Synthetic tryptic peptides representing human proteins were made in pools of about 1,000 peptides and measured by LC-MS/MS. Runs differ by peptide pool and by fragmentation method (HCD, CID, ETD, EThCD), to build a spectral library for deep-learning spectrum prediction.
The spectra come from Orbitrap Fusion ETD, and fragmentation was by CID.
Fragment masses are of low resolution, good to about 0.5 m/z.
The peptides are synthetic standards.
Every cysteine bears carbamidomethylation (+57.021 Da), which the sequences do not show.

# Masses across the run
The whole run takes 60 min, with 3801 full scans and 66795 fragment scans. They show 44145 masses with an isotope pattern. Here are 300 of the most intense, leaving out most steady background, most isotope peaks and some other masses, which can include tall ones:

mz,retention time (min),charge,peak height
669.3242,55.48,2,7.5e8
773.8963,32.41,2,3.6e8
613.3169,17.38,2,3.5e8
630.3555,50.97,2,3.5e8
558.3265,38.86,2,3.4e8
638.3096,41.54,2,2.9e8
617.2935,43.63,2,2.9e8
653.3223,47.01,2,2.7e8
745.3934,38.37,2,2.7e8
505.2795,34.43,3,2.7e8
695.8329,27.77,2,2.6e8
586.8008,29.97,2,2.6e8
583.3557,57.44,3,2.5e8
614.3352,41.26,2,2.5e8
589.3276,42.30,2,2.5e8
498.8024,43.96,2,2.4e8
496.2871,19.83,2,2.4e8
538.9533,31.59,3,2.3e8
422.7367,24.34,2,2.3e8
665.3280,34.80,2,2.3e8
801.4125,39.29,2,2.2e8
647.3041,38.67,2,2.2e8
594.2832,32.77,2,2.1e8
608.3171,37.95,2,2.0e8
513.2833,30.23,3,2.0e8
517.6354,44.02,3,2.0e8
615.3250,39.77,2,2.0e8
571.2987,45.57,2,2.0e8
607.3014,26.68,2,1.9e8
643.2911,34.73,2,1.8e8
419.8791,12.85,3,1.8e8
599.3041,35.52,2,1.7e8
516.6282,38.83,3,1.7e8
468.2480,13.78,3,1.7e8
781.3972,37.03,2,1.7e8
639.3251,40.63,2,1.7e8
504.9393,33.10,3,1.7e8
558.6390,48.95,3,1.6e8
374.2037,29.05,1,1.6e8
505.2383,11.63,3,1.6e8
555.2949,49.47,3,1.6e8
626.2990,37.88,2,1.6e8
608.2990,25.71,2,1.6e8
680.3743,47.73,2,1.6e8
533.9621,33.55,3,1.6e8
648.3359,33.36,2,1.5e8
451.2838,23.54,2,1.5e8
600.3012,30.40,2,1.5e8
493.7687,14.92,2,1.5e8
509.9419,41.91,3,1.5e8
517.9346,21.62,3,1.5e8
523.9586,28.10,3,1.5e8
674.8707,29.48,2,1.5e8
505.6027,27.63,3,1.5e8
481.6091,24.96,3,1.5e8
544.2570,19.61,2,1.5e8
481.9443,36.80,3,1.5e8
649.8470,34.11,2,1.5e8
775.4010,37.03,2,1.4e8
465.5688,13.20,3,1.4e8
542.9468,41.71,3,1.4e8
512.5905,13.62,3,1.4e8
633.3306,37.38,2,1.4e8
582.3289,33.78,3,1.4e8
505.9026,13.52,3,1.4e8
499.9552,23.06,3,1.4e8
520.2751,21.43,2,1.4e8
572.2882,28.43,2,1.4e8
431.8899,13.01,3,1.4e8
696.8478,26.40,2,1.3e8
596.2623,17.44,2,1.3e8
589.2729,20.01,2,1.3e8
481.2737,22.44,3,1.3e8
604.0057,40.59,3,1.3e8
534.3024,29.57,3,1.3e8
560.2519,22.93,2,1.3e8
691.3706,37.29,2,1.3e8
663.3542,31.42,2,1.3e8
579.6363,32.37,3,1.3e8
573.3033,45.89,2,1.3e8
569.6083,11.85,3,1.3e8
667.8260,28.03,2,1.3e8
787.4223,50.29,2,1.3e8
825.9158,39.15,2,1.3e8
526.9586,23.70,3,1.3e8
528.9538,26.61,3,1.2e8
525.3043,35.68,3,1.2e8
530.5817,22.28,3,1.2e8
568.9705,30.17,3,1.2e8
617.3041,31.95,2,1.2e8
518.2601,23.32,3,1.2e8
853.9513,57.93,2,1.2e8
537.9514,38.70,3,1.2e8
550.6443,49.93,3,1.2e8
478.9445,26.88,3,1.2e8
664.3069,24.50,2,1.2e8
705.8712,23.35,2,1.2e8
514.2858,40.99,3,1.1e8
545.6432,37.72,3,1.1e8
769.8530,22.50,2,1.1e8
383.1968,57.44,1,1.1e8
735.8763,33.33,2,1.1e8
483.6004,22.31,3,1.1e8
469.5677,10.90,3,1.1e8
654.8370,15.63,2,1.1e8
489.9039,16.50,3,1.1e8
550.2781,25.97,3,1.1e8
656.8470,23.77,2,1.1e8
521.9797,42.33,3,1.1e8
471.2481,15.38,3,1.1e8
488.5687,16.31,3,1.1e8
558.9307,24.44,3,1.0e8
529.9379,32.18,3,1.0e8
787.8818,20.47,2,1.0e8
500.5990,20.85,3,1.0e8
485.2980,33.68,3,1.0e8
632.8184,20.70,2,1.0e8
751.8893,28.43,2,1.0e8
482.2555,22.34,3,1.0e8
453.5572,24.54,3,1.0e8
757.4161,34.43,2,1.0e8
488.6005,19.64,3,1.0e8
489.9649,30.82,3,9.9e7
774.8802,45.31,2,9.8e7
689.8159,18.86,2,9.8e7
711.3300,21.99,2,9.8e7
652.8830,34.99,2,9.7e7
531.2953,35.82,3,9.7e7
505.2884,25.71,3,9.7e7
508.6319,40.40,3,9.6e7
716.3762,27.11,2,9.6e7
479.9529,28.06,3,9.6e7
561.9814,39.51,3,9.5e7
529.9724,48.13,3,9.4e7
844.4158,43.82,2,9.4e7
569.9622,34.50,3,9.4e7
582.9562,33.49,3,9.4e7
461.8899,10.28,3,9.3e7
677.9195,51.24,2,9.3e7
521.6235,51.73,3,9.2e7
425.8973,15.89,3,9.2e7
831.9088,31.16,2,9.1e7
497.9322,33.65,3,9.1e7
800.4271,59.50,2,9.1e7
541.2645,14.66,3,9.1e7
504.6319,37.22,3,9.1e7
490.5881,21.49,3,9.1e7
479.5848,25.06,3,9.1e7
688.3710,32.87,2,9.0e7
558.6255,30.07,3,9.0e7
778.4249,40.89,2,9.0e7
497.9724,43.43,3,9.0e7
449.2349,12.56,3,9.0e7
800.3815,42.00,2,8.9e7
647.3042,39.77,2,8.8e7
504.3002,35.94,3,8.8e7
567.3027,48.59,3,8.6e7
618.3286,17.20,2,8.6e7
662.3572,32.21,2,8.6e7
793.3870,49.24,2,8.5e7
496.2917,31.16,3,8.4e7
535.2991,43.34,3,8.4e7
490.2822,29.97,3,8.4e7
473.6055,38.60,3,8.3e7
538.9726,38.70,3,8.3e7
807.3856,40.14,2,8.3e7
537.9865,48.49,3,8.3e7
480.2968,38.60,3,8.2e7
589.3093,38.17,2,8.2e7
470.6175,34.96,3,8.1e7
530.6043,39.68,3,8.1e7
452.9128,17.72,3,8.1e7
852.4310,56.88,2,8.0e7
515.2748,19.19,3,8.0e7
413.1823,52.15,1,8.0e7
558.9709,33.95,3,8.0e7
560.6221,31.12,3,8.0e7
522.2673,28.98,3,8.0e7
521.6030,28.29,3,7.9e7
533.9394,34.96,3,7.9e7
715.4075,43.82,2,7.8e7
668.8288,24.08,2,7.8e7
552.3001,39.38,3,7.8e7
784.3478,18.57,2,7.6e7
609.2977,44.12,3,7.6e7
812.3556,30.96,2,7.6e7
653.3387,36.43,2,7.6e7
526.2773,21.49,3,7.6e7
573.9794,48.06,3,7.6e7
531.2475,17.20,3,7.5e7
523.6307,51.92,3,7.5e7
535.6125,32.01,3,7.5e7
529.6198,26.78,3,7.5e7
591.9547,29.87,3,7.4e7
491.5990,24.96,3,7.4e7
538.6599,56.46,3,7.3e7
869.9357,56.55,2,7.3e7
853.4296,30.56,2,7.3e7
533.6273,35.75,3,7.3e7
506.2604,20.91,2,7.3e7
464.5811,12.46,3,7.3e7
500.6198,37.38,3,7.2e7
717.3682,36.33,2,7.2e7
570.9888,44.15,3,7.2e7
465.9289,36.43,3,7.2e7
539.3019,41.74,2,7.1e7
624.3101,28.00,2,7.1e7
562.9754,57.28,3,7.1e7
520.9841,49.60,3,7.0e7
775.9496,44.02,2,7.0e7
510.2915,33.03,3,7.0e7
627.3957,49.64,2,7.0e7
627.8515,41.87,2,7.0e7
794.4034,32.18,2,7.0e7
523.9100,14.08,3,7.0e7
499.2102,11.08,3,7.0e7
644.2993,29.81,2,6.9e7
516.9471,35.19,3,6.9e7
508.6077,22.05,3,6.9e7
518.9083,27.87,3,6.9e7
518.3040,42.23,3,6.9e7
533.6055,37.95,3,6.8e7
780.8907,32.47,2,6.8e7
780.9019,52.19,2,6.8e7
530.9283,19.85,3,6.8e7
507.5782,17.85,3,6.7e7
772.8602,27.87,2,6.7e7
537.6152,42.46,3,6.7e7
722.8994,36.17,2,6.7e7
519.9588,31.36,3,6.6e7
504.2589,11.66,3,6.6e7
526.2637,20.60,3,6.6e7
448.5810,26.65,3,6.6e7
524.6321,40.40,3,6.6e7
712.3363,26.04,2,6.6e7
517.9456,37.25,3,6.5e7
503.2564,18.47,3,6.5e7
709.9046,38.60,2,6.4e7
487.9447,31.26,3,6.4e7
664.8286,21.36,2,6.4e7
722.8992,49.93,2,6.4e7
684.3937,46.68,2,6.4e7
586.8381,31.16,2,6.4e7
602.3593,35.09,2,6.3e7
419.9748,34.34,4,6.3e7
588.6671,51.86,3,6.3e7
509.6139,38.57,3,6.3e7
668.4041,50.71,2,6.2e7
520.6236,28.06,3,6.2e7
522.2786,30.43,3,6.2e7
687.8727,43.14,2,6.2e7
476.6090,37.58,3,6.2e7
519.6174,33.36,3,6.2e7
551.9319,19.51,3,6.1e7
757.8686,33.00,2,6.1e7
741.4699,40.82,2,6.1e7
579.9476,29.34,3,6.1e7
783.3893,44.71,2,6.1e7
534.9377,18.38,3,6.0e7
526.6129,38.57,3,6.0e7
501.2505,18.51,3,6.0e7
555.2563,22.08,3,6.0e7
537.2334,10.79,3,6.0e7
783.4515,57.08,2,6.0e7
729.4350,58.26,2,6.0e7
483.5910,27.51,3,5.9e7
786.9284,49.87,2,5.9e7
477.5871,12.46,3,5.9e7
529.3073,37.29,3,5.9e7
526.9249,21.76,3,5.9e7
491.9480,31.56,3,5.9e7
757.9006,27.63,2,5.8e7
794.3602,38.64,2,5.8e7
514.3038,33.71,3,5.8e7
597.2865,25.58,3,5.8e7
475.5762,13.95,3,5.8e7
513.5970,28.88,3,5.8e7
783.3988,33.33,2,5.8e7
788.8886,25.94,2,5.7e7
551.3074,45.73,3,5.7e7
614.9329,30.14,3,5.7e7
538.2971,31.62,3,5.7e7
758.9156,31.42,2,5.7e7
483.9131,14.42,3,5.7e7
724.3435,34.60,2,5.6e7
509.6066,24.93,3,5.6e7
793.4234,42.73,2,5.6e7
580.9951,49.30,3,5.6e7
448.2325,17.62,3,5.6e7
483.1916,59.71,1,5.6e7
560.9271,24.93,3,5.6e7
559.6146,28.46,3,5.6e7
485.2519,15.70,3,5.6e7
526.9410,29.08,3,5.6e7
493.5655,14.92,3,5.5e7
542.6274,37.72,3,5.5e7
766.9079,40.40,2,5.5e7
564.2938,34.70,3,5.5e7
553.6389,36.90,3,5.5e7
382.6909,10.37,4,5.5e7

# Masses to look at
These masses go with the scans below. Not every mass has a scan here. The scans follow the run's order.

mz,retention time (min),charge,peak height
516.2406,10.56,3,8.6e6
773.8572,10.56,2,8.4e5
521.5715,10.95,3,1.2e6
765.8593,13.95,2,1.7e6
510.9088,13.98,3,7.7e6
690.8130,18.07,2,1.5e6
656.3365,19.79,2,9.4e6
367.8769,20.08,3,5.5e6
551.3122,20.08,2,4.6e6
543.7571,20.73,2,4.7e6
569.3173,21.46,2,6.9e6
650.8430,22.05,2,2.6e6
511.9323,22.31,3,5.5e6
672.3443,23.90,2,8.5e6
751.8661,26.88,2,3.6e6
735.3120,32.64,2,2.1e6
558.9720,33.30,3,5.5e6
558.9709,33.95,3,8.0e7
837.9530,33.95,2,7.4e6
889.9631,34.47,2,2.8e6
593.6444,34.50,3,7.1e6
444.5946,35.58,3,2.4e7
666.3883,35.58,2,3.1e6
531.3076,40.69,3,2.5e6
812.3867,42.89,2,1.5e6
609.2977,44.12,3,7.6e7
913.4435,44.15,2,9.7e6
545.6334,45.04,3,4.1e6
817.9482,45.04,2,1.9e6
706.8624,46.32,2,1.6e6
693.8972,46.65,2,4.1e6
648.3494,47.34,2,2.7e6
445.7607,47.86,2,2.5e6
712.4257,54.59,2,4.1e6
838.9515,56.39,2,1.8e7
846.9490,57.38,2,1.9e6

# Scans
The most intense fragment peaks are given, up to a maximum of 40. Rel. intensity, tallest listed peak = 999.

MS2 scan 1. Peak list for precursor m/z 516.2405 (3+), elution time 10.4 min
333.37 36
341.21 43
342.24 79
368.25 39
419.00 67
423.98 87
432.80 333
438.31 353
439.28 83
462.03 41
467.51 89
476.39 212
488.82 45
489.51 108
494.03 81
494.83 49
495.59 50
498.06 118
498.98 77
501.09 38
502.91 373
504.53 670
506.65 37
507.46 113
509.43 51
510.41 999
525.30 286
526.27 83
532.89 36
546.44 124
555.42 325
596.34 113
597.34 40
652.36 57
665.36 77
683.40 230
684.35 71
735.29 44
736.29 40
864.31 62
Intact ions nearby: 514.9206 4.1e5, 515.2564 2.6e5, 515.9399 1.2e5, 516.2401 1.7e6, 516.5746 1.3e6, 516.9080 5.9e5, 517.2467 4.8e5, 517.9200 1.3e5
Matched peaks: {"y3": 341.21, "y7(2+)": 342.24, "b6(2+)": 368.25, "b7(2+)": 432.80, "y4": 438.31, "y4 iso1": 439.28, "b8(2+)": 476.39, "b9-H2O(2+)": 502.91, "prec-H2O(3+)": 510.41, "y5": 525.30, "y5 iso1": 526.27, "b10-H2O(2+)": 546.44, "b10(2+)": 555.42, "y6": 596.34, "y6 iso1": 597.34, "b12(2+)": 652.36, "y7-H2O": 665.36, "y7": 683.40, "y7 iso1": 684.35, "b6": 735.29, "b7": 864.31}
Call: KSNEM[Oxidation]EESASPPPK
Assignment confidence: almost certain

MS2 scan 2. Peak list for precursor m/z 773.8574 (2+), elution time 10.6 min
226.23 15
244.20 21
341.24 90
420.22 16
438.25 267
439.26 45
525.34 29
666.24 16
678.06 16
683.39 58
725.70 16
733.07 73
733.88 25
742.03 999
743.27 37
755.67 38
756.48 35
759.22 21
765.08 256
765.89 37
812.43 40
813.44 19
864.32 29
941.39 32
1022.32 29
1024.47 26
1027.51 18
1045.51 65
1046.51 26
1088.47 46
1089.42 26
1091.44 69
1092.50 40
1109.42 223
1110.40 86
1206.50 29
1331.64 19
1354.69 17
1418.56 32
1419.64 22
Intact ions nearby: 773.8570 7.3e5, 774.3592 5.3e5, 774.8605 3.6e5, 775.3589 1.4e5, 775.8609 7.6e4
The same neutral mass as scan 1, at another charge and at about the same time. Shared peaks include scan 1's b7, y3, y4, y5 and y7.
Matched peaks: {"y2-H2O": 226.23, "y2": 244.20, "y3": 341.24, "y4-H2O": 420.22, "y4": 438.25, "y4 iso1": 439.26, "y5": 525.34, "y7": 683.39, "prec-H2O(2+)": 765.08, "y8": 812.43, "y8 iso1": 813.44, "b7": 864.32, "y9": 941.39, "b9": 1022.32, "y10": 1088.47, "y10 iso1": 1089.42, "b10-H2O": 1091.44, "b10": 1109.42, "b10 iso1": 1110.40, "b11": 1206.50, "y13": 1418.56, "y13 iso1": 1419.64}
Call: KSNEM[Oxidation]EESASPPPK
Assignment confidence: almost certain

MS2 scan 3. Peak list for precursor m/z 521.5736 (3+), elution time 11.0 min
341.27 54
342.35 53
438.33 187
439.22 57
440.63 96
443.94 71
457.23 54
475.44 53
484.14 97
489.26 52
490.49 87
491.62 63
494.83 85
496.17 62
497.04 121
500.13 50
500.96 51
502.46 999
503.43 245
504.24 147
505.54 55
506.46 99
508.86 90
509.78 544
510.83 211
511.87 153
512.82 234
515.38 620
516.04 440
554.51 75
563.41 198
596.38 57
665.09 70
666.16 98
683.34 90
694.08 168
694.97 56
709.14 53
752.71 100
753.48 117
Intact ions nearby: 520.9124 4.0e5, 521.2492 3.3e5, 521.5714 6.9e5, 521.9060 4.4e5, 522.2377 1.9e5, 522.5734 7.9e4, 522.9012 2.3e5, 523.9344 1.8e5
Matched peaks: no assignments
Call: no confident match

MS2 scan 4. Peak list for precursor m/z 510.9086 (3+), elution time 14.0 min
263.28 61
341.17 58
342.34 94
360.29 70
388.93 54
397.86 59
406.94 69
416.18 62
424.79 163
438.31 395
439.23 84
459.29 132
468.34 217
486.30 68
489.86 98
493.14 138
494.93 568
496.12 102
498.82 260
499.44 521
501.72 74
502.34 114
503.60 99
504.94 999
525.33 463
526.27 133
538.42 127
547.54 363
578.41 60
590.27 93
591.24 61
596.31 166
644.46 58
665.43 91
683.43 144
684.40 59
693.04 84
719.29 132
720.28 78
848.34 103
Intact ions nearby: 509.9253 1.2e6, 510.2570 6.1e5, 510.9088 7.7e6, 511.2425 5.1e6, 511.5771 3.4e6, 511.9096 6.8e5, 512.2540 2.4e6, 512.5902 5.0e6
Against scan 1, this peptide measures about 16.00 Da lighter. Shared peaks include scan 1's y3, y4, y5, y6, y7 and y7(2+). Moved by the same mass, divided by the ion's charge: that scan's b6 to 719.29, b6(2+) to 360.29, b7 to 848.34, b7(2+) to 424.79, b8(2+) to 468.34.
Matched peaks: {"y5(2+)": 263.28, "y3": 341.17, "y7(2+)": 342.34, "b6(2+)": 360.29, "y8-H2O(2+)": 397.86, "y8(2+)": 406.94, "b7(2+)": 424.79, "y4": 438.31, "y4 iso1": 439.23, "b4 or b8-H2O(2+)": 459.29, "b8(2+)": 468.34, "b9-H2O(2+)": 494.93, "b9(2+)": 503.60, "prec-H2O(3+)": 504.94, "y5": 525.33, "y5 iso1": 526.27, "b10-H2O(2+)": 538.42, "b10(2+)": 547.54, "y6-H2O": 578.41, "b5": 590.27, "y6": 596.31, "b12(2+)": 644.46, "y7-H2O": 665.43, "y7": 683.43, "y7 iso1": 684.40, "b13(2+) or y13-H2O(2+)": 693.04, "b6": 719.29, "b6 iso1": 720.28, "b7": 848.34}
Call: KSNEMEESASPPPK
Assignment confidence: almost certain

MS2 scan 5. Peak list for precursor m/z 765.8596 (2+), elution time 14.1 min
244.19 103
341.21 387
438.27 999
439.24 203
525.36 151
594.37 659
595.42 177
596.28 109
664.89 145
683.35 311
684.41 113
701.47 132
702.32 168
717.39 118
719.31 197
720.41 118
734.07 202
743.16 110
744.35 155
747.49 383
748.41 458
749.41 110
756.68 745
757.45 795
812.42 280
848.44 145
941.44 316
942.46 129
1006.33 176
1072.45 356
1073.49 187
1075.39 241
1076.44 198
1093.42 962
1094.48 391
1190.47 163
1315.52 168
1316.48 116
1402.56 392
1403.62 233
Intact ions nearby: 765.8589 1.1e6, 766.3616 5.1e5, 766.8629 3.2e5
Same neutral mass as scan 4, in a different charge state and at about the same time. Shared peaks include scan 4's b6, b7, y3, y4, y5, y6 and y7.
Matched peaks: {"y2": 244.19, "y3": 341.21, "y4": 438.27, "y4 iso1": 439.24, "y5": 525.36, "y6": 596.28, "y7": 683.35, "y7 iso1": 684.41, "b6": 719.31, "b6 iso1": 720.41, "prec-H2O(2+)": 756.68, "y8": 812.42, "b7": 848.44, "y9": 941.44, "y9 iso1": 942.46, "b9": 1006.33, "y10": 1072.45, "y10 iso1": 1073.49, "b10-H2O": 1075.39, "b10": 1093.42, "b10 iso1": 1094.48, "b11": 1190.47, "y12": 1315.52, "y12 iso1": 1316.48, "y13": 1402.56, "y13 iso1": 1403.62}
Call: KSNEMEESASPPPK
Assignment confidence: almost certain

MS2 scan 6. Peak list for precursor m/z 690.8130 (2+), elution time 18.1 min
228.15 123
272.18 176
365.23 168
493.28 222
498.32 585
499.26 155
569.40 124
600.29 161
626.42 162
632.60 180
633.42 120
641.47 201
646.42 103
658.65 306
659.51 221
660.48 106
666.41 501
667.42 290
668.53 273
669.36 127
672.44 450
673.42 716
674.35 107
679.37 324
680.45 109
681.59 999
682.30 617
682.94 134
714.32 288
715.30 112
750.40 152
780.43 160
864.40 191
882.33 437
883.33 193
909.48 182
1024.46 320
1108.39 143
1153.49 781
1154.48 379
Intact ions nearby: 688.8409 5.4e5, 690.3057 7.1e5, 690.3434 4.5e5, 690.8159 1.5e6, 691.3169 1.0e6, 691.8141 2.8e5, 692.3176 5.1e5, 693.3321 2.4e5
Matched peaks: {"b2": 228.15, "y3": 365.23, "y4": 493.28, "y11(2+)": 641.47, "y6": 679.37, "y6 iso1": 680.45, "prec-H2O(2+)": 681.59, "y7": 750.40, "y8": 864.40, "y9": 1024.46, "y10": 1153.49, "y10 iso1": 1154.48}
Call: VQECNASVQSMK
Assignment confidence: highly likely

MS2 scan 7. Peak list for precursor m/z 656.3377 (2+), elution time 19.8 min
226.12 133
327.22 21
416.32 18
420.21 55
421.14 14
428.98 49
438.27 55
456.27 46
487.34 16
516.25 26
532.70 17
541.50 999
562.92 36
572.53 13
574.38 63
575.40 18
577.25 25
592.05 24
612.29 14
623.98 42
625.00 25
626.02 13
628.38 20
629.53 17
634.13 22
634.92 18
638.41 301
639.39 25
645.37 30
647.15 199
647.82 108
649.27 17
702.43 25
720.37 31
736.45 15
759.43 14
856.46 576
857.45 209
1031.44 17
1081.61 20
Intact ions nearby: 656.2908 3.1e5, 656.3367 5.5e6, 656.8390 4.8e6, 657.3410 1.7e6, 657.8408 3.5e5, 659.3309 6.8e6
Matched peaks: {"y3": 416.32, "y9(2+)": 428.98, "b4-H2O": 438.27, "b4": 456.27, "y4": 487.34, "y11(2+)": 541.50, "y5": 574.38, "y5 iso1": 575.40, "y12(2+)": 592.05, "y6-NH3": 628.38, "y6": 645.37, "prec-H2O(2+)": 647.15, "y7": 702.43, "b8-H2O": 720.37, "y9": 856.46, "y9 iso1": 857.45}
Call: ETPQPGGASALQR
Assignment confidence: almost certain

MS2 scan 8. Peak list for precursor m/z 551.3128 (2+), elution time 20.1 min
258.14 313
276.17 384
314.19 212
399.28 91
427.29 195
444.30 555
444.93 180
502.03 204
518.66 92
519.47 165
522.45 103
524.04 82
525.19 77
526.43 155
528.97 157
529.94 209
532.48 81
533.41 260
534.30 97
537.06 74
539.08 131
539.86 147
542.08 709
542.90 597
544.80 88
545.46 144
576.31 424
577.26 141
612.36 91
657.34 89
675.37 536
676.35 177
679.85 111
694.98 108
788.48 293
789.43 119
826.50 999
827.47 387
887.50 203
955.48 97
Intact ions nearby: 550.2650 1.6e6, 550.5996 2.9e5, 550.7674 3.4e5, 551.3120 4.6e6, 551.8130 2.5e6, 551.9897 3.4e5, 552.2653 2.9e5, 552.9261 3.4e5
Matched peaks: {"y2-H2O": 258.14, "y2": 276.17, "b3": 314.19, "a4": 399.28, "b4": 427.29, "y8(2+)": 444.30, "y9(2+)": 502.03, "b5": 526.43, "prec-H2O(2+)": 542.08, "y5": 576.31, "y5 iso1": 577.26, "y6-H2O": 657.34, "y6": 675.37, "y6 iso1": 676.35, "y7": 788.48, "y7 iso1": 789.43, "b8": 826.50, "b8 iso1": 827.47, "y8": 887.50, "b9": 955.48}
Call: VDVIVGKDEK
Assignment confidence: almost certain

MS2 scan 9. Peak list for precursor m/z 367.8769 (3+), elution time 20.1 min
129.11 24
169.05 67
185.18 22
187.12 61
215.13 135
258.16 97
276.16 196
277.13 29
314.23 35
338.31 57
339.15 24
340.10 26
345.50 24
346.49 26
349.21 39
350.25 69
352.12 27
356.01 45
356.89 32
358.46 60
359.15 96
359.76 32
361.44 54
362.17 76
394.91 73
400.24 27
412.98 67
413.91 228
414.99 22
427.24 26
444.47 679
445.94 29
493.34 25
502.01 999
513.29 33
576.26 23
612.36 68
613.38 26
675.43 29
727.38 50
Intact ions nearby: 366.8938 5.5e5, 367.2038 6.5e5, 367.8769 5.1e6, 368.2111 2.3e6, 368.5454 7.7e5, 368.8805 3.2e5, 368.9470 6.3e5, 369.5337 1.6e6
Same neutral mass as scan 8, in a different charge state and at about the same time. The peaks in common include scan 8's b3, b4, y2, y5, y6, y8(2+) and y9(2+).
Matched peaks: {"y1-H2O": 129.11, "b2": 215.13, "y2-H2O": 258.16, "y2": 276.16, "b3": 314.23, "y6(2+)": 338.31, "y7(2+)": 394.91, "b8(2+)": 413.91, "b4": 427.24, "y8(2+)": 444.47, "y9(2+)": 502.01, "y5": 576.26, "y6": 675.43}
Call: VDVIVGKDEK
Assignment confidence: almost certain

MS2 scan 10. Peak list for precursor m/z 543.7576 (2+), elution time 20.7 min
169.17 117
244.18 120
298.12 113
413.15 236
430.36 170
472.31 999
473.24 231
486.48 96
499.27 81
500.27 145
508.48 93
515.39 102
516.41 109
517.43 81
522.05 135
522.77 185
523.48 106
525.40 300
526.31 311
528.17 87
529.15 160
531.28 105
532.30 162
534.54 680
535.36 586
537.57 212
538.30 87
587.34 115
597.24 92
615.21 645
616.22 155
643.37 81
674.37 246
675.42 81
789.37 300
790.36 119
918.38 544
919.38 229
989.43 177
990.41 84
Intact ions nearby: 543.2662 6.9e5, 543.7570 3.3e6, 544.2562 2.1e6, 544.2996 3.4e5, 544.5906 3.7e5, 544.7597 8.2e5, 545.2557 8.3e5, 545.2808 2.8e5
Matched peaks: {"b2": 169.17, "y2-H2O": 244.18, "b3": 298.12, "b4": 413.15, "y4": 472.31, "y4 iso1": 473.24, "b5": 500.27, "prec-H2O(2+)": 534.54, "y5": 587.34, "b6-H2O": 597.24, "b6": 615.21, "b6 iso1": 616.22, "y6": 674.37, "y6 iso1": 675.42, "y7": 789.37, "y7 iso1": 790.36, "y8": 918.38, "y8 iso1": 919.38, "y9": 989.43, "y9 iso1": 990.41}
Call: PAEDSDPLSR
Assignment confidence: almost certain

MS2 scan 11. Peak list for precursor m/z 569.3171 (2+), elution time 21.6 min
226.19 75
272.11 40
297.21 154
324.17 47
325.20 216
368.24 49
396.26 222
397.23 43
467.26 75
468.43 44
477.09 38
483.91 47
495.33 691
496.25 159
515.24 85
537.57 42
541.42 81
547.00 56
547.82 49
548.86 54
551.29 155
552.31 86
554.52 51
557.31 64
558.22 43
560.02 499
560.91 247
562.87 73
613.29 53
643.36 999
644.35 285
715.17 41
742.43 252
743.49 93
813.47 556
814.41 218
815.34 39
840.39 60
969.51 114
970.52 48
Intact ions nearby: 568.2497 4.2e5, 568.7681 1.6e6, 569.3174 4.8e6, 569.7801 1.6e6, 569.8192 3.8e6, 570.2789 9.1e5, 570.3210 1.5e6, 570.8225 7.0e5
Matched peaks: no assignments
Call: none found

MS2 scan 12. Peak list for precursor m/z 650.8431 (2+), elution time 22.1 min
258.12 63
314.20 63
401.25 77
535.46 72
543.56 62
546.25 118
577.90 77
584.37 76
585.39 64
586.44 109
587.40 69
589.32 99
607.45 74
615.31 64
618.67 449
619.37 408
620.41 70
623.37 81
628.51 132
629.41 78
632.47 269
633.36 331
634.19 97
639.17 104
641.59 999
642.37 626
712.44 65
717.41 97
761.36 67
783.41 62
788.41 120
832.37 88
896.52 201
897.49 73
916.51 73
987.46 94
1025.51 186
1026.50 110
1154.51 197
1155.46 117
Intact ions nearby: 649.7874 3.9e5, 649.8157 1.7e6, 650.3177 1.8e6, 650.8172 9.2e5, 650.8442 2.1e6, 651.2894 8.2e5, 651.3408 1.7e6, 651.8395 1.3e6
Matched peaks: {"y2-H2O": 258.12, "b3": 314.20, "b11(2+)": 577.90, "b6": 584.37, "y5": 589.32, "prec-H2O(2+)": 641.59, "b7": 712.44, "y6": 717.41, "y7": 788.41, "b9": 896.52, "b9 iso1": 897.49, "y8": 916.51, "y9": 987.46, "b10": 1025.51, "b10 iso1": 1026.50, "b11": 1154.51, "b11 iso1": 1155.46}
Call: IAEAQAKLAEEQ
Assignment confidence: almost certain

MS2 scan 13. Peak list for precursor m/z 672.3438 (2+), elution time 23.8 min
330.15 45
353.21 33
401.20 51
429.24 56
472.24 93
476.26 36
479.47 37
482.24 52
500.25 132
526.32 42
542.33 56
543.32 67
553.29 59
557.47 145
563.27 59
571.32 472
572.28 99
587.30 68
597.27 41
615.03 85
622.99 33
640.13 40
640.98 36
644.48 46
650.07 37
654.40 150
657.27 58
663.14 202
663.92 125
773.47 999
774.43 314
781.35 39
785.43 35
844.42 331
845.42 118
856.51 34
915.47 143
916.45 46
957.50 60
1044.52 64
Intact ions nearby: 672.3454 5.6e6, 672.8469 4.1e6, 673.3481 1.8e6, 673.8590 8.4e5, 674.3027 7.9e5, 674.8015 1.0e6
Matched peaks: {"y3-NH3": 330.15, "a4": 401.20, "b4": 429.24, "a5": 472.24, "y4": 476.26, "b5-H2O": 482.24, "b5": 500.25, "a6": 543.32, "b6-H2O": 553.29, "y5": 563.27, "b6": 571.32, "b6 iso1": 572.28, "y11(2+)": 587.30, "y12(2+)": 622.99, "prec-H2O(2+)": 663.14, "y7": 773.47, "y7 iso1": 774.43, "b8": 781.35, "y8": 844.42, "y8 iso1": 845.42, "y9": 915.47, "y9 iso1": 916.45, "y10": 1044.52}
Call: VAEEAAPLSETAR
Assignment confidence: almost certain

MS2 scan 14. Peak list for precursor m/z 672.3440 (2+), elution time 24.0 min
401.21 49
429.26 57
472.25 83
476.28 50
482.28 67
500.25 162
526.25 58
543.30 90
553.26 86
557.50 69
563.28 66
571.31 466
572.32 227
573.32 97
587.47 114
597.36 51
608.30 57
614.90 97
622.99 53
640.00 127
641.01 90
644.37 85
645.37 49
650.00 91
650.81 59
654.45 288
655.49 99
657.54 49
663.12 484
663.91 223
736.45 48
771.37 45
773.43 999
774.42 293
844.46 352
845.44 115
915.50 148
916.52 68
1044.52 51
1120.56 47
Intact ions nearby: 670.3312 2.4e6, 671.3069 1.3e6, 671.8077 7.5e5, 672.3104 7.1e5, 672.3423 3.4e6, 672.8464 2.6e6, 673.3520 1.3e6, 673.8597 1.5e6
The same precursor as scan 13 and at about the same time. The peaks in common include scan 13's y4, y5, y7, y8, y9, y10, y11(2+) and y12(2+).
Matched peaks: {"a4": 401.21, "b4": 429.26, "a5": 472.25, "y4": 476.28, "b5-H2O": 482.28, "b5": 500.25, "a6": 543.30, "b6-H2O": 553.26, "y5": 563.28, "b6": 571.31, "b6 iso1": 572.32, "y11(2+)": 587.47, "y12(2+)": 622.99, "prec-H2O(2+)": 663.12, "y7": 773.43, "y7 iso1": 774.42, "y8": 844.46, "y8 iso1": 845.44, "y9": 915.50, "y9 iso1": 916.52, "y10": 1044.52}
Call: VAEEAAPLSETAR
Assignment confidence: almost certain

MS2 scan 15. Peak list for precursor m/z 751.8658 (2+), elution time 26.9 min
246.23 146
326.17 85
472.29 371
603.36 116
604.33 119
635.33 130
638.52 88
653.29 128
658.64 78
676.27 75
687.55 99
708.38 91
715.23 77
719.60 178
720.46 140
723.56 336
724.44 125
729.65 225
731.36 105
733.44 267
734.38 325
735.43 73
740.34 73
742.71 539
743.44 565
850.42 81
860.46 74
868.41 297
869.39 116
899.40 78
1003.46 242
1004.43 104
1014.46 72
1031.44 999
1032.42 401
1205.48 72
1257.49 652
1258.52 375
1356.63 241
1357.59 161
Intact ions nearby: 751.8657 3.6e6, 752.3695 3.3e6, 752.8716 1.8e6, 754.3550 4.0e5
Matched peaks: {"y2": 246.23, "y4": 472.29, "y5 or b5-H2O": 635.33, "b5": 653.29, "b6": 740.34, "prec-H2O(2+)": 742.71, "y7": 850.42, "b7": 868.41, "b7 iso1": 869.39, "a8": 1003.46, "b8-NH3": 1014.46, "b8": 1031.44, "b8 iso1": 1032.42, "b10": 1257.49, "b10 iso1": 1258.52, "b11": 1356.63, "b11 iso1": 1357.59}
Call: RDFYASQYPEVK
Assignment confidence: almost certain

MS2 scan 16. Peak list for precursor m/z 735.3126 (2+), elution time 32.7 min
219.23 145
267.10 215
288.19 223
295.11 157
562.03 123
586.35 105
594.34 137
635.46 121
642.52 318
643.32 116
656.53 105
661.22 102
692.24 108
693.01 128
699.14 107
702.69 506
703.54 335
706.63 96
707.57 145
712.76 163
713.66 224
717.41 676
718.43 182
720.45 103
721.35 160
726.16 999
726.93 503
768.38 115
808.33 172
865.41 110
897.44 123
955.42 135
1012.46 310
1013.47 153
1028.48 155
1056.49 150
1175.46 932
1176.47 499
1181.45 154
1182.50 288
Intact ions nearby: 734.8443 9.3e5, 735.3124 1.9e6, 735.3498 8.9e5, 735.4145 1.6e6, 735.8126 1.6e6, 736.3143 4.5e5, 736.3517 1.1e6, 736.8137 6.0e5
Matched peaks: {"a2": 267.10, "b2": 295.11, "prec-H2O(2+)": 726.16, "y6": 768.38, "y7": 897.44, "y8": 1012.46, "y8 iso1": 1013.47, "y9": 1175.46, "y9 iso1": 1176.47}
Call: YMYDEEYLESK
Assignment confidence: about even

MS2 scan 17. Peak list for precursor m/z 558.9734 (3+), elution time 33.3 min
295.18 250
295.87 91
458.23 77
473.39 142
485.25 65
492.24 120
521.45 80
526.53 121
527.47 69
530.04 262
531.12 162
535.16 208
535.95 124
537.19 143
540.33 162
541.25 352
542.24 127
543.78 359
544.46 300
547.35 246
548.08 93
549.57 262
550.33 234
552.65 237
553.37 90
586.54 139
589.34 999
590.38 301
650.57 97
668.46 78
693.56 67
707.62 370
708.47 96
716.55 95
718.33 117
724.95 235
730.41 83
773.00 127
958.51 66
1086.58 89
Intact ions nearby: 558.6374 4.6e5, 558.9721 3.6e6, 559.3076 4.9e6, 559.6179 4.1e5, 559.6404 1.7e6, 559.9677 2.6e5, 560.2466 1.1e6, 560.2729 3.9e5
Matched peaks: {"y5(2+)": 295.18, "y8(2+)": 473.39, "y4": 492.24, "y9(2+)": 530.04, "b9(2+)": 543.78, "y10(2+)": 586.54, "y5": 589.34, "y5 iso1": 590.38, "y11(2+)": 650.57, "b12-H2O(2+)": 693.56, "y12(2+)": 707.62, "y6": 718.33, "b6": 730.41, "b9": 1086.58}
Call: FNNQILKVEPGYPR
Assignment confidence: almost certain

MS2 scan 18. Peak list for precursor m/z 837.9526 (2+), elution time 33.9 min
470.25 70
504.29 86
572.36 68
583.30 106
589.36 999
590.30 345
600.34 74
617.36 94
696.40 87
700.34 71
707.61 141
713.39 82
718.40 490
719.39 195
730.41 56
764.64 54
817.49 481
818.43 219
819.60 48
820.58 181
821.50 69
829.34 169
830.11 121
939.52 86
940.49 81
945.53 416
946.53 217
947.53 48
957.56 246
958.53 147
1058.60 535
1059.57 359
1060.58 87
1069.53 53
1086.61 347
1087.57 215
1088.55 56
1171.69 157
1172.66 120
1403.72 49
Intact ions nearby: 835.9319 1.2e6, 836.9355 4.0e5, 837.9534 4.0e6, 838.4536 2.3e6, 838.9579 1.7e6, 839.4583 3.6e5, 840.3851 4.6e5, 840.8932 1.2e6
The same neutral mass as scan 17, in a different charge state. Shared peaks include scan 17's b6, b9, y5, y6 and y12(2+).
Matched peaks: {"b8-H2O(2+)": 470.25, "b4": 504.29, "y5-NH3": 572.36, "y5": 589.36, "y5 iso1": 590.30, "b5-NH3": 600.34, "b5": 617.36, "y6-H2O": 700.34, "y12(2+)": 707.61, "b6-NH3": 713.39, "y6": 718.40, "y6 iso1": 719.39, "b6": 730.41, "y13(2+)": 764.64, "y7": 817.49, "y7 iso1": 818.43, "b8-H2O": 939.52, "y8": 945.53, "y8 iso1": 946.53, "b8": 957.56, "b8 iso1": 958.53, "y9": 1058.60, "y9 iso1": 1059.57, "b9-NH3": 1069.53, "b9": 1086.61, "b9 iso1": 1087.57, "y10": 1171.69, "y10 iso1": 1172.66, "b12": 1403.72}
Call: FNNQILKVEPGYPR
Assignment confidence: almost certain

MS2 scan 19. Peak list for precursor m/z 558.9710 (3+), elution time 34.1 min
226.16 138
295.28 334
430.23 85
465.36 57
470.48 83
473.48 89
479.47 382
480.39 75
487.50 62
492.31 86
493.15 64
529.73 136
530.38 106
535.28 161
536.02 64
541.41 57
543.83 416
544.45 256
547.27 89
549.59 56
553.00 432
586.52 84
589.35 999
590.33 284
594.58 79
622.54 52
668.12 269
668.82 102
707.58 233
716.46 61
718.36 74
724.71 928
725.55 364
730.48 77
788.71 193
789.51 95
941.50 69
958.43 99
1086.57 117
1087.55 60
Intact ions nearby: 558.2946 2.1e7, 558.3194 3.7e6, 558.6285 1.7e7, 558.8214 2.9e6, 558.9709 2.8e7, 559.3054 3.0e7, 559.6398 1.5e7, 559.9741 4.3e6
Same neutral mass as scan 18, in a different charge state and at about the same time. Shared peaks include scan 18's b6, b9, y5, y6 and y12(2+).
Matched peaks: {"y5(2+)": 295.28, "b7(2+)": 430.23, "b8-H2O(2+)": 470.48, "y8(2+)": 473.48, "b8(2+)": 479.47, "y4": 492.31, "y9(2+)": 529.73, "b9-NH3(2+) or b9-H2O(2+)": 535.28, "b9(2+)": 543.83, "prec-H2O(3+)": 553.00, "y10(2+)": 586.52, "y5": 589.35, "y5 iso1": 590.33, "y12(2+)": 707.58, "y6": 718.36, "b6": 730.48, "b9": 1086.57, "b9 iso1": 1087.55}
Call: FNNQILKVEPGYPR
Assignment confidence: almost certain

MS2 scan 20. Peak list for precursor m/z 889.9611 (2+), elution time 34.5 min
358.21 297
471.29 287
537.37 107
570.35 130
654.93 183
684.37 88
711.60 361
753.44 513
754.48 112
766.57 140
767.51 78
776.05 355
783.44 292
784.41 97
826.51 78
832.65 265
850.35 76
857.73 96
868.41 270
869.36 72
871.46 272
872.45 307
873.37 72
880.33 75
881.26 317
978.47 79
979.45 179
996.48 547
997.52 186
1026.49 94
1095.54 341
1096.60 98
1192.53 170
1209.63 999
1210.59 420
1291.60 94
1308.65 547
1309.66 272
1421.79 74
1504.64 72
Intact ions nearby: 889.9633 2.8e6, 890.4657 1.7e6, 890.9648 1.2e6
Matched peaks: {"b3": 358.21, "b4": 471.29, "y4": 537.37, "b5": 570.35, "y11(2+)": 654.93, "b6": 684.37, "y12(2+)": 711.60, "y6": 753.44, "y6 iso1": 754.48, "y13(2+)": 776.05, "b7": 783.44, "b7 iso1": 784.41, "y14(2+)": 832.65, "y7-H2O": 850.35, "y7": 868.41, "y7 iso1": 869.36, "prec-H2O(2+)": 881.26, "y8-H2O": 978.47, "y8-NH3": 979.45, "y8": 996.48, "y8 iso1": 997.52, "b9": 1026.49, "y9": 1095.54, "y9 iso1": 1096.60, "y10-NH3": 1192.53, "y10": 1209.63, "y10 iso1": 1210.59, "y11-NH3": 1291.60, "y11": 1308.65, "y11 iso1": 1309.66, "y12": 1421.79, "b13": 1504.64}
Call: DIEIVNVQDSEYVKK
Assignment confidence: almost certain

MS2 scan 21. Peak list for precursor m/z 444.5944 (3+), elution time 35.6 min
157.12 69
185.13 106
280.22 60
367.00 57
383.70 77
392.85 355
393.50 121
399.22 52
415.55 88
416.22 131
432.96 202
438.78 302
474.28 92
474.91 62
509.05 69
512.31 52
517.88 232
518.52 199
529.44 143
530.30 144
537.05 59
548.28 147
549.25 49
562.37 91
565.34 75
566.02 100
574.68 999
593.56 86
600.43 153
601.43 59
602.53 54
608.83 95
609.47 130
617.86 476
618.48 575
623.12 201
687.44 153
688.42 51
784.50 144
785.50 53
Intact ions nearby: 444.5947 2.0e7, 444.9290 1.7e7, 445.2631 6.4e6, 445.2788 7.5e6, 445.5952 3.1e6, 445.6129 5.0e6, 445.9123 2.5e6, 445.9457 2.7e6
Matched peaks: {"a2": 157.12, "b2": 185.13, "b3-H2O": 280.22, "y7(2+)": 392.85, "y3-NH3": 399.22, "y3": 416.22, "prec-H2O(3+)": 438.78, "y8(2+)": 474.28, "y4-NH3": 512.31, "y9(2+)": 517.88, "y4": 529.44, "b5-H2O": 530.30, "b10(2+)": 537.05, "b5": 548.28, "b5 iso1": 549.25, "y10-H2O(2+)": 565.34, "y10(2+)": 574.68, "b11(2+)": 593.56, "y5": 600.43, "y5 iso1": 601.43, "y11-H2O(2+)": 608.83, "y11(2+)": 617.86, "y6": 687.44, "y6 iso1": 688.42, "y7": 784.50, "y7 iso1": 785.50}
Call: PSLSYPSALRLK
Assignment confidence: almost certain

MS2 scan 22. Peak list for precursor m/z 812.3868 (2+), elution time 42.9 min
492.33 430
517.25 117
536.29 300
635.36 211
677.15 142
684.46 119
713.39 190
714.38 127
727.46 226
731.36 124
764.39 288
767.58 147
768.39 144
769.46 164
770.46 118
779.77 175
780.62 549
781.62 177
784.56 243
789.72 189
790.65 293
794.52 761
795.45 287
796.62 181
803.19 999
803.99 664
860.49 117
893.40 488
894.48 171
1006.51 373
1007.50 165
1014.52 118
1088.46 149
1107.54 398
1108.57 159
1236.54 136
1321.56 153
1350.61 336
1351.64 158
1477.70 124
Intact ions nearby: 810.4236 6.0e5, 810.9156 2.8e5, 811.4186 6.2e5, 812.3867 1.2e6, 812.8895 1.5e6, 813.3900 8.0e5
Matched peaks: {"b4": 517.25, "y4": 536.29, "y5": 635.36, "b6-H2O": 713.39, "b6": 731.36, "y6": 764.39, "prec-H2O(2+)": 803.19, "b7": 860.49, "y7": 893.40, "y7 iso1": 894.48, "y8": 1006.51, "y8 iso1": 1007.50, "b9": 1088.46, "y9": 1107.54, "y9 iso1": 1108.57, "y10": 1236.54, "y11": 1350.61, "y11 iso1": 1351.64, "b12": 1477.70}
Call: CLNETLEEVEM[Oxidation]LK
Assignment confidence: almost certain

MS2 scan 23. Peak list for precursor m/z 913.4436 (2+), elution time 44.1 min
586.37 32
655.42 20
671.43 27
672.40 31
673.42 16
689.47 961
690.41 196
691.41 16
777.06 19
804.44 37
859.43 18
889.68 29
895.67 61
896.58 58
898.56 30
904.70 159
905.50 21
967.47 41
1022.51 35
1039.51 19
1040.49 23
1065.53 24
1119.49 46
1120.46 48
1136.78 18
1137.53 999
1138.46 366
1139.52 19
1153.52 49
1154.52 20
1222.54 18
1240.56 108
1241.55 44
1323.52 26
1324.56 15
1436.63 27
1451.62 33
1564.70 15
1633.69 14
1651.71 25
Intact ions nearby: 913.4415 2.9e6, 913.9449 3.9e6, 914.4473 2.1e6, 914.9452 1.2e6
Matched peaks: {"b5": 586.37, "b6-H2O": 655.42, "y5-H2O": 671.43, "y5-NH3": 672.40, "y5": 689.47, "y5 iso1": 690.41, "y6": 804.44, "b7": 859.43, "prec-H2O(2+)": 904.70, "y7": 967.47, "b8": 1022.51, "b9-H2O": 1119.49, "b9-NH3": 1120.46, "b9": 1137.53, "b9 iso1": 1138.46, "y8": 1153.52, "y8 iso1": 1154.52, "y9-H2O": 1222.54, "y9": 1240.56, "y9 iso1": 1241.55, "b10": 1323.52, "b10 iso1": 1324.56, "y11-NH3": 1436.63, "b11": 1451.62, "b12": 1564.70, "b13": 1651.71}
Call: WSVGRSWYDWQLSR
Assignment confidence: almost certain

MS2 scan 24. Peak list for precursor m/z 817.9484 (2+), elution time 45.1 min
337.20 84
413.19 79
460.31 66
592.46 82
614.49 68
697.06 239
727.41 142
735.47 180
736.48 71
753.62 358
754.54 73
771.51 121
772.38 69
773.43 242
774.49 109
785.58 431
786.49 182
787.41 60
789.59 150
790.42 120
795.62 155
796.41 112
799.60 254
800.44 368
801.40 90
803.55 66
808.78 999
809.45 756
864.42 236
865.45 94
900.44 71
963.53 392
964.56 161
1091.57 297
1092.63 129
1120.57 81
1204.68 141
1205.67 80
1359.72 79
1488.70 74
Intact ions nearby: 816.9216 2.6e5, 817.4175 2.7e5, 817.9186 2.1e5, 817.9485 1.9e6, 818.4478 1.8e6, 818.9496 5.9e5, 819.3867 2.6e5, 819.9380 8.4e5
Matched peaks: {"b4-H2O": 413.19, "y4": 460.31, "y12(2+)": 697.06, "y6": 735.47, "y6 iso1": 736.48, "y13(2+)": 753.62, "b7": 771.51, "b7 iso1": 772.38, "prec-H2O(2+)": 808.78, "y7": 864.42, "y7 iso1": 865.45, "b8": 900.44, "y8": 963.53, "y8 iso1": 964.56, "y9": 1091.57, "y9 iso1": 1092.63, "y10": 1204.68, "y10 iso1": 1205.67, "b12": 1359.72, "b13": 1488.70}
Call: EIGMLKVEFQALEK
Assignment confidence: almost certain

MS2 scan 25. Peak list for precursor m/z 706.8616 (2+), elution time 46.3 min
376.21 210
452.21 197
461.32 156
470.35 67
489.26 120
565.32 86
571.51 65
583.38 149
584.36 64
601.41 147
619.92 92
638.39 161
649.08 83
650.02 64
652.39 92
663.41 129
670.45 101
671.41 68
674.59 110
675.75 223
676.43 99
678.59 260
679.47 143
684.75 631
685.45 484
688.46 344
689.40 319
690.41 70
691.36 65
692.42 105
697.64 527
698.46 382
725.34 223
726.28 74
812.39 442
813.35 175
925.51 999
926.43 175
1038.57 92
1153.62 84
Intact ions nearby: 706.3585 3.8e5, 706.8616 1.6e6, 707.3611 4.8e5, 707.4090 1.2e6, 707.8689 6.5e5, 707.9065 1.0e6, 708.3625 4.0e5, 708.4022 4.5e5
Matched peaks: {"y3": 452.21, "b5-H2O": 470.35, "b6-H2O": 583.38, "b6-H2O iso1": 584.36, "b6": 601.41, "y10(2+)": 619.92, "y4": 638.39, "y11(2+)": 663.41, "b7-H2O": 670.45, "b7": 688.46, "prec-H2O(2+)": 697.64, "y5": 725.34, "y5 iso1": 726.28, "y6": 812.39, "y6 iso1": 813.35, "y7": 925.51, "y7 iso1": 926.43, "y8": 1038.57}
Call: SSLSLLSSWNYR
Assignment confidence: almost certain

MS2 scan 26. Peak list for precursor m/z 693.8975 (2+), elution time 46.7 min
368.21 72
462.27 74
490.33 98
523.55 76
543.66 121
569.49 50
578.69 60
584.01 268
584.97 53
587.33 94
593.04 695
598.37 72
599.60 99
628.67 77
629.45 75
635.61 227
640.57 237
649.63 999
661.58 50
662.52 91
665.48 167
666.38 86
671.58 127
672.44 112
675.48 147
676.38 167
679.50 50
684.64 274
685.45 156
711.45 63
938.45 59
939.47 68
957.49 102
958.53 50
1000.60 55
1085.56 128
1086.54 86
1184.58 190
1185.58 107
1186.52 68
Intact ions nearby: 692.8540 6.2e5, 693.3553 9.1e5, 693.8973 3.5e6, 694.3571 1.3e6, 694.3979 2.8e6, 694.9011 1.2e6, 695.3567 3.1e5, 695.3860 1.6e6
Matched peaks: {"b6": 587.33, "b11(2+)": 593.04, "b12(2+)": 649.63, "y6": 672.44, "b9-H2O": 939.47, "b9": 957.49, "b9 iso1": 958.53, "y9": 1000.60, "b10": 1085.56, "b10 iso1": 1086.54, "b11": 1184.58, "b11 iso1": 1185.58}
Call: ESGISLKEIQVLA
Assignment confidence: almost certain

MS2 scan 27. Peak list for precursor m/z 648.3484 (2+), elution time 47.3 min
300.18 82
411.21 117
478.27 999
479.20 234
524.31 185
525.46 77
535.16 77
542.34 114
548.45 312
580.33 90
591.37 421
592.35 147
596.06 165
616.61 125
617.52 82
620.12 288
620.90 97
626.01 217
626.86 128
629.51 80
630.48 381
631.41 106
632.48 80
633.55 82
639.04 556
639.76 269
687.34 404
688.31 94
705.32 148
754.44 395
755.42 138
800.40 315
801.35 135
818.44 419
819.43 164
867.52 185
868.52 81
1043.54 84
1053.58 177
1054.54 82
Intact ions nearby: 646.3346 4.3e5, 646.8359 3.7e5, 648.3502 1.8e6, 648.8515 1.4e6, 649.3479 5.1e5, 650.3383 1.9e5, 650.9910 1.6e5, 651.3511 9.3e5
Matched peaks: {"b3": 300.18, "b4-H2O": 411.21, "y4": 478.27, "y4 iso1": 479.20, "b5-H2O": 524.31, "b5-H2O iso1": 525.46, "b5": 542.34, "y5": 591.37, "y5 iso1": 592.35, "b10(2+)": 596.06, "prec-H2O(2+)": 639.04, "b6-H2O": 687.34, "b6-H2O iso1": 688.31, "b6": 705.32, "y6": 754.44, "y6 iso1": 755.42, "b7-H2O": 800.40, "b7-H2O iso1": 801.35, "b7": 818.44, "b7 iso1": 819.43, "y7": 867.52, "y7 iso1": 868.52, "b9": 1043.54, "y9": 1053.58, "y9 iso1": 1054.54}
Call: EIGELYLPKFS
Assignment confidence: almost certain

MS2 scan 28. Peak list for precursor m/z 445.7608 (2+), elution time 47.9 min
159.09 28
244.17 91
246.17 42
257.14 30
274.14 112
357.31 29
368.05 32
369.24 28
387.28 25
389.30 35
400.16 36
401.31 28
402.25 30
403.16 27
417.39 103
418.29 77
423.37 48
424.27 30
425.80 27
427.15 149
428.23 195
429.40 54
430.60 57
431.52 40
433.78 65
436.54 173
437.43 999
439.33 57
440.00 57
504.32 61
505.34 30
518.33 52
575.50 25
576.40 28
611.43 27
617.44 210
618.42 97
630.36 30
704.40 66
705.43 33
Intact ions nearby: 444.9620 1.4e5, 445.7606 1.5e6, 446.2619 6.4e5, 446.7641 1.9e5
Matched peaks: {"y2": 244.17, "a2": 246.17, "b2": 274.14, "y3": 357.31, "b3": 387.28, "prec-H2O(2+)": 436.54, "y4": 504.32, "y5": 617.44, "y5 iso1": 618.42, "y6": 704.40, "y6 iso1": 705.43}
Call: WSLFLPK
Assignment confidence: almost certain

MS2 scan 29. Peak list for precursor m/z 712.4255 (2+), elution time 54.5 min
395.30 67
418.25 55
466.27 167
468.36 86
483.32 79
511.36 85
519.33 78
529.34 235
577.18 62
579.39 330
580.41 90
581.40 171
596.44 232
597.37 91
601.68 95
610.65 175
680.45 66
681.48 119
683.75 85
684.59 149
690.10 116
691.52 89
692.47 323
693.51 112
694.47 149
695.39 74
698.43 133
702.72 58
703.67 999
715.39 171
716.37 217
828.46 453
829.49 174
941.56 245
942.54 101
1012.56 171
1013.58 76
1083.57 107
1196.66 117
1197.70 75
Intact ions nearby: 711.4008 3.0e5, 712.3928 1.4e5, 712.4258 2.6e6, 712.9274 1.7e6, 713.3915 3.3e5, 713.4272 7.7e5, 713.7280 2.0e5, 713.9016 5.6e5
Matched peaks: {"b4-NH3": 395.30, "y3": 418.25, "b5-NH3": 466.27, "b5": 483.32, "y4": 519.33, "b6-NH3": 579.39, "b6-NH3 iso1": 580.41, "b6": 596.44, "b6 iso1": 597.37, "a7": 681.48, "b7-H2O": 691.52, "b7-NH3": 692.47, "b7-NH3 iso1": 693.51, "y6-NH3": 698.43, "prec-H2O(2+)": 703.67, "y6": 715.39, "y7": 828.46, "y7 iso1": 829.49, "y8": 941.56, "y8 iso1": 942.54, "y9": 1012.56, "y9 iso1": 1013.58, "y10": 1083.57, "y11": 1196.66, "y11 iso1": 1197.70}
Call: QVLAALLPVTGRW
Assignment confidence: almost certain

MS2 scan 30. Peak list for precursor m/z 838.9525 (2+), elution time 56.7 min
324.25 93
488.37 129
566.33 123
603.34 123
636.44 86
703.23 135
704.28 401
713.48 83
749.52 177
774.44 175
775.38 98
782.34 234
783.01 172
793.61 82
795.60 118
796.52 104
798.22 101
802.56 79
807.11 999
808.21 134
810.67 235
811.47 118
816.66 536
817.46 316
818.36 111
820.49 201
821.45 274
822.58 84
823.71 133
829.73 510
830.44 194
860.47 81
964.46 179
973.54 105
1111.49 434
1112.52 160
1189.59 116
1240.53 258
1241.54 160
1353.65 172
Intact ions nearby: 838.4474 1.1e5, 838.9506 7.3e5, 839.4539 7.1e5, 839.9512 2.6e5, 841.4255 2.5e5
Matched peaks: {"b3": 324.25, "y4": 488.37, "b5": 566.33, "y5": 603.34, "y6": 704.28, "b6": 713.48, "y13(2+)": 782.34, "y7": 817.46, "y7 iso1": 818.36, "prec-H2O(2+)": 829.73, "b7": 860.47, "y8": 964.46, "b8": 973.54, "y9": 1111.49, "y9 iso1": 1112.52, "b10": 1189.59, "y10": 1240.53, "y10 iso1": 1241.54, "y11": 1353.65}
Call: LPLLEFM[Oxidation]ITDLEAR
Assignment confidence: almost certain

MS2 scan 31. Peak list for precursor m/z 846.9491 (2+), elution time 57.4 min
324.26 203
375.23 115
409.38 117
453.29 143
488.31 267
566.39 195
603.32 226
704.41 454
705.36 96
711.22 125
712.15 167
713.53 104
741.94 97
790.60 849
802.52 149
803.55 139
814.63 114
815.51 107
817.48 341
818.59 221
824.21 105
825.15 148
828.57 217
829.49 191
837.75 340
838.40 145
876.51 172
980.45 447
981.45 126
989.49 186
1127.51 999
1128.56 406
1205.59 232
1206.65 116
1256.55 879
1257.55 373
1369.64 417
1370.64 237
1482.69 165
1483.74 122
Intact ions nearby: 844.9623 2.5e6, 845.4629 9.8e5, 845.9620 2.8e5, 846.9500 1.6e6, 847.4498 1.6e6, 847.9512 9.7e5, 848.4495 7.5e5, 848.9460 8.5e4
Relative to scan 30, the neutral mass is about 15.99 Da heavier. The peaks in common include that scan's b3, b5, b6, y4, y5, y6 and y7. Shifted by that mass: scan 30's b7 to 876.51, b8 to 989.49, b10 to 1205.59, y8 to 980.45, y9 to 1127.51.
Matched peaks: {"b3": 324.26, "y3": 375.23, "y7(2+) or a4": 409.38, "y4": 488.31, "b5": 566.39, "y5": 603.32, "y6": 704.41, "y6 iso1": 705.36, "b6": 713.53, "y12(2+)": 741.94, "y13(2+)": 790.60, "y7": 817.48, "y7 iso1": 818.59, "prec-H2O(2+)": 837.75, "b7": 876.51, "y8": 980.45, "y8 iso1": 981.45, "b8": 989.49, "y9": 1127.51, "y9 iso1": 1128.56, "b10": 1205.59, "b10 iso1": 1206.65, "y10": 1256.55, "y10 iso1": 1257.55, "y11": 1369.64, "y11 iso1": 1370.64, "y12": 1482.69, "y12 iso1": 1483.74}
Call: LPLLEFM[Dioxidation]ITDLEAR
Assignment confidence: highly likely

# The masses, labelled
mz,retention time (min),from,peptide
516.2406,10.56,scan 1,KSNEM[Oxidation]EESASPPPK
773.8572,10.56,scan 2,KSNEM[Oxidation]EESASPPPK
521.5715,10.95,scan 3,unlabelled
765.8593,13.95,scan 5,KSNEMEESASPPPK
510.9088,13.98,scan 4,KSNEMEESASPPPK
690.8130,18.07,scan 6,VQECNASVQSMK
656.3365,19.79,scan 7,ETPQPGGASALQR
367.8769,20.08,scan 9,VDVIVGKDEK
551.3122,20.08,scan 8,VDVIVGKDEK
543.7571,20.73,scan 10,PAEDSDPLSR
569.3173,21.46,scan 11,unlabelled
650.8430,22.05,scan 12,IAEAQAKLAEEQ
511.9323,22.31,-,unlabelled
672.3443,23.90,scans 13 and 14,VAEEAAPLSETAR
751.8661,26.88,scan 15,RDFYASQYPEVK
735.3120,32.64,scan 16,YMYDEEYLESK (uncertain)
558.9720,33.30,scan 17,FNNQILKVEPGYPR
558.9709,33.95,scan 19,FNNQILKVEPGYPR
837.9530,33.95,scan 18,FNNQILKVEPGYPR
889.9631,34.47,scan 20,DIEIVNVQDSEYVKK
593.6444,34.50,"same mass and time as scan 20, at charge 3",DIEIVNVQDSEYVKK
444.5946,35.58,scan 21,PSLSYPSALRLK
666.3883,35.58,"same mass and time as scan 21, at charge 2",PSLSYPSALRLK
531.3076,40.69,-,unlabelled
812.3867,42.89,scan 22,CLNETLEEVEM[Oxidation]LK
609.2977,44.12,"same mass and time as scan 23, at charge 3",WSVGRSWYDWQLSR
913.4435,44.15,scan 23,WSVGRSWYDWQLSR
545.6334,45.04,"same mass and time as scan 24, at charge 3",EIGMLKVEFQALEK
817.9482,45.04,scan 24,EIGMLKVEFQALEK
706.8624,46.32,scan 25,SSLSLLSSWNYR
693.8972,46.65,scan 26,ESGISLKEIQVLA
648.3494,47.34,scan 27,EIGELYLPKFS
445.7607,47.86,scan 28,WSLFLPK
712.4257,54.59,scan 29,QVLAALLPVTGRW
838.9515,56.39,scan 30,LPLLEFM[Oxidation]ITDLEAR
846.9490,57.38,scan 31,LPLLEFM[Dioxidation]ITDLEAR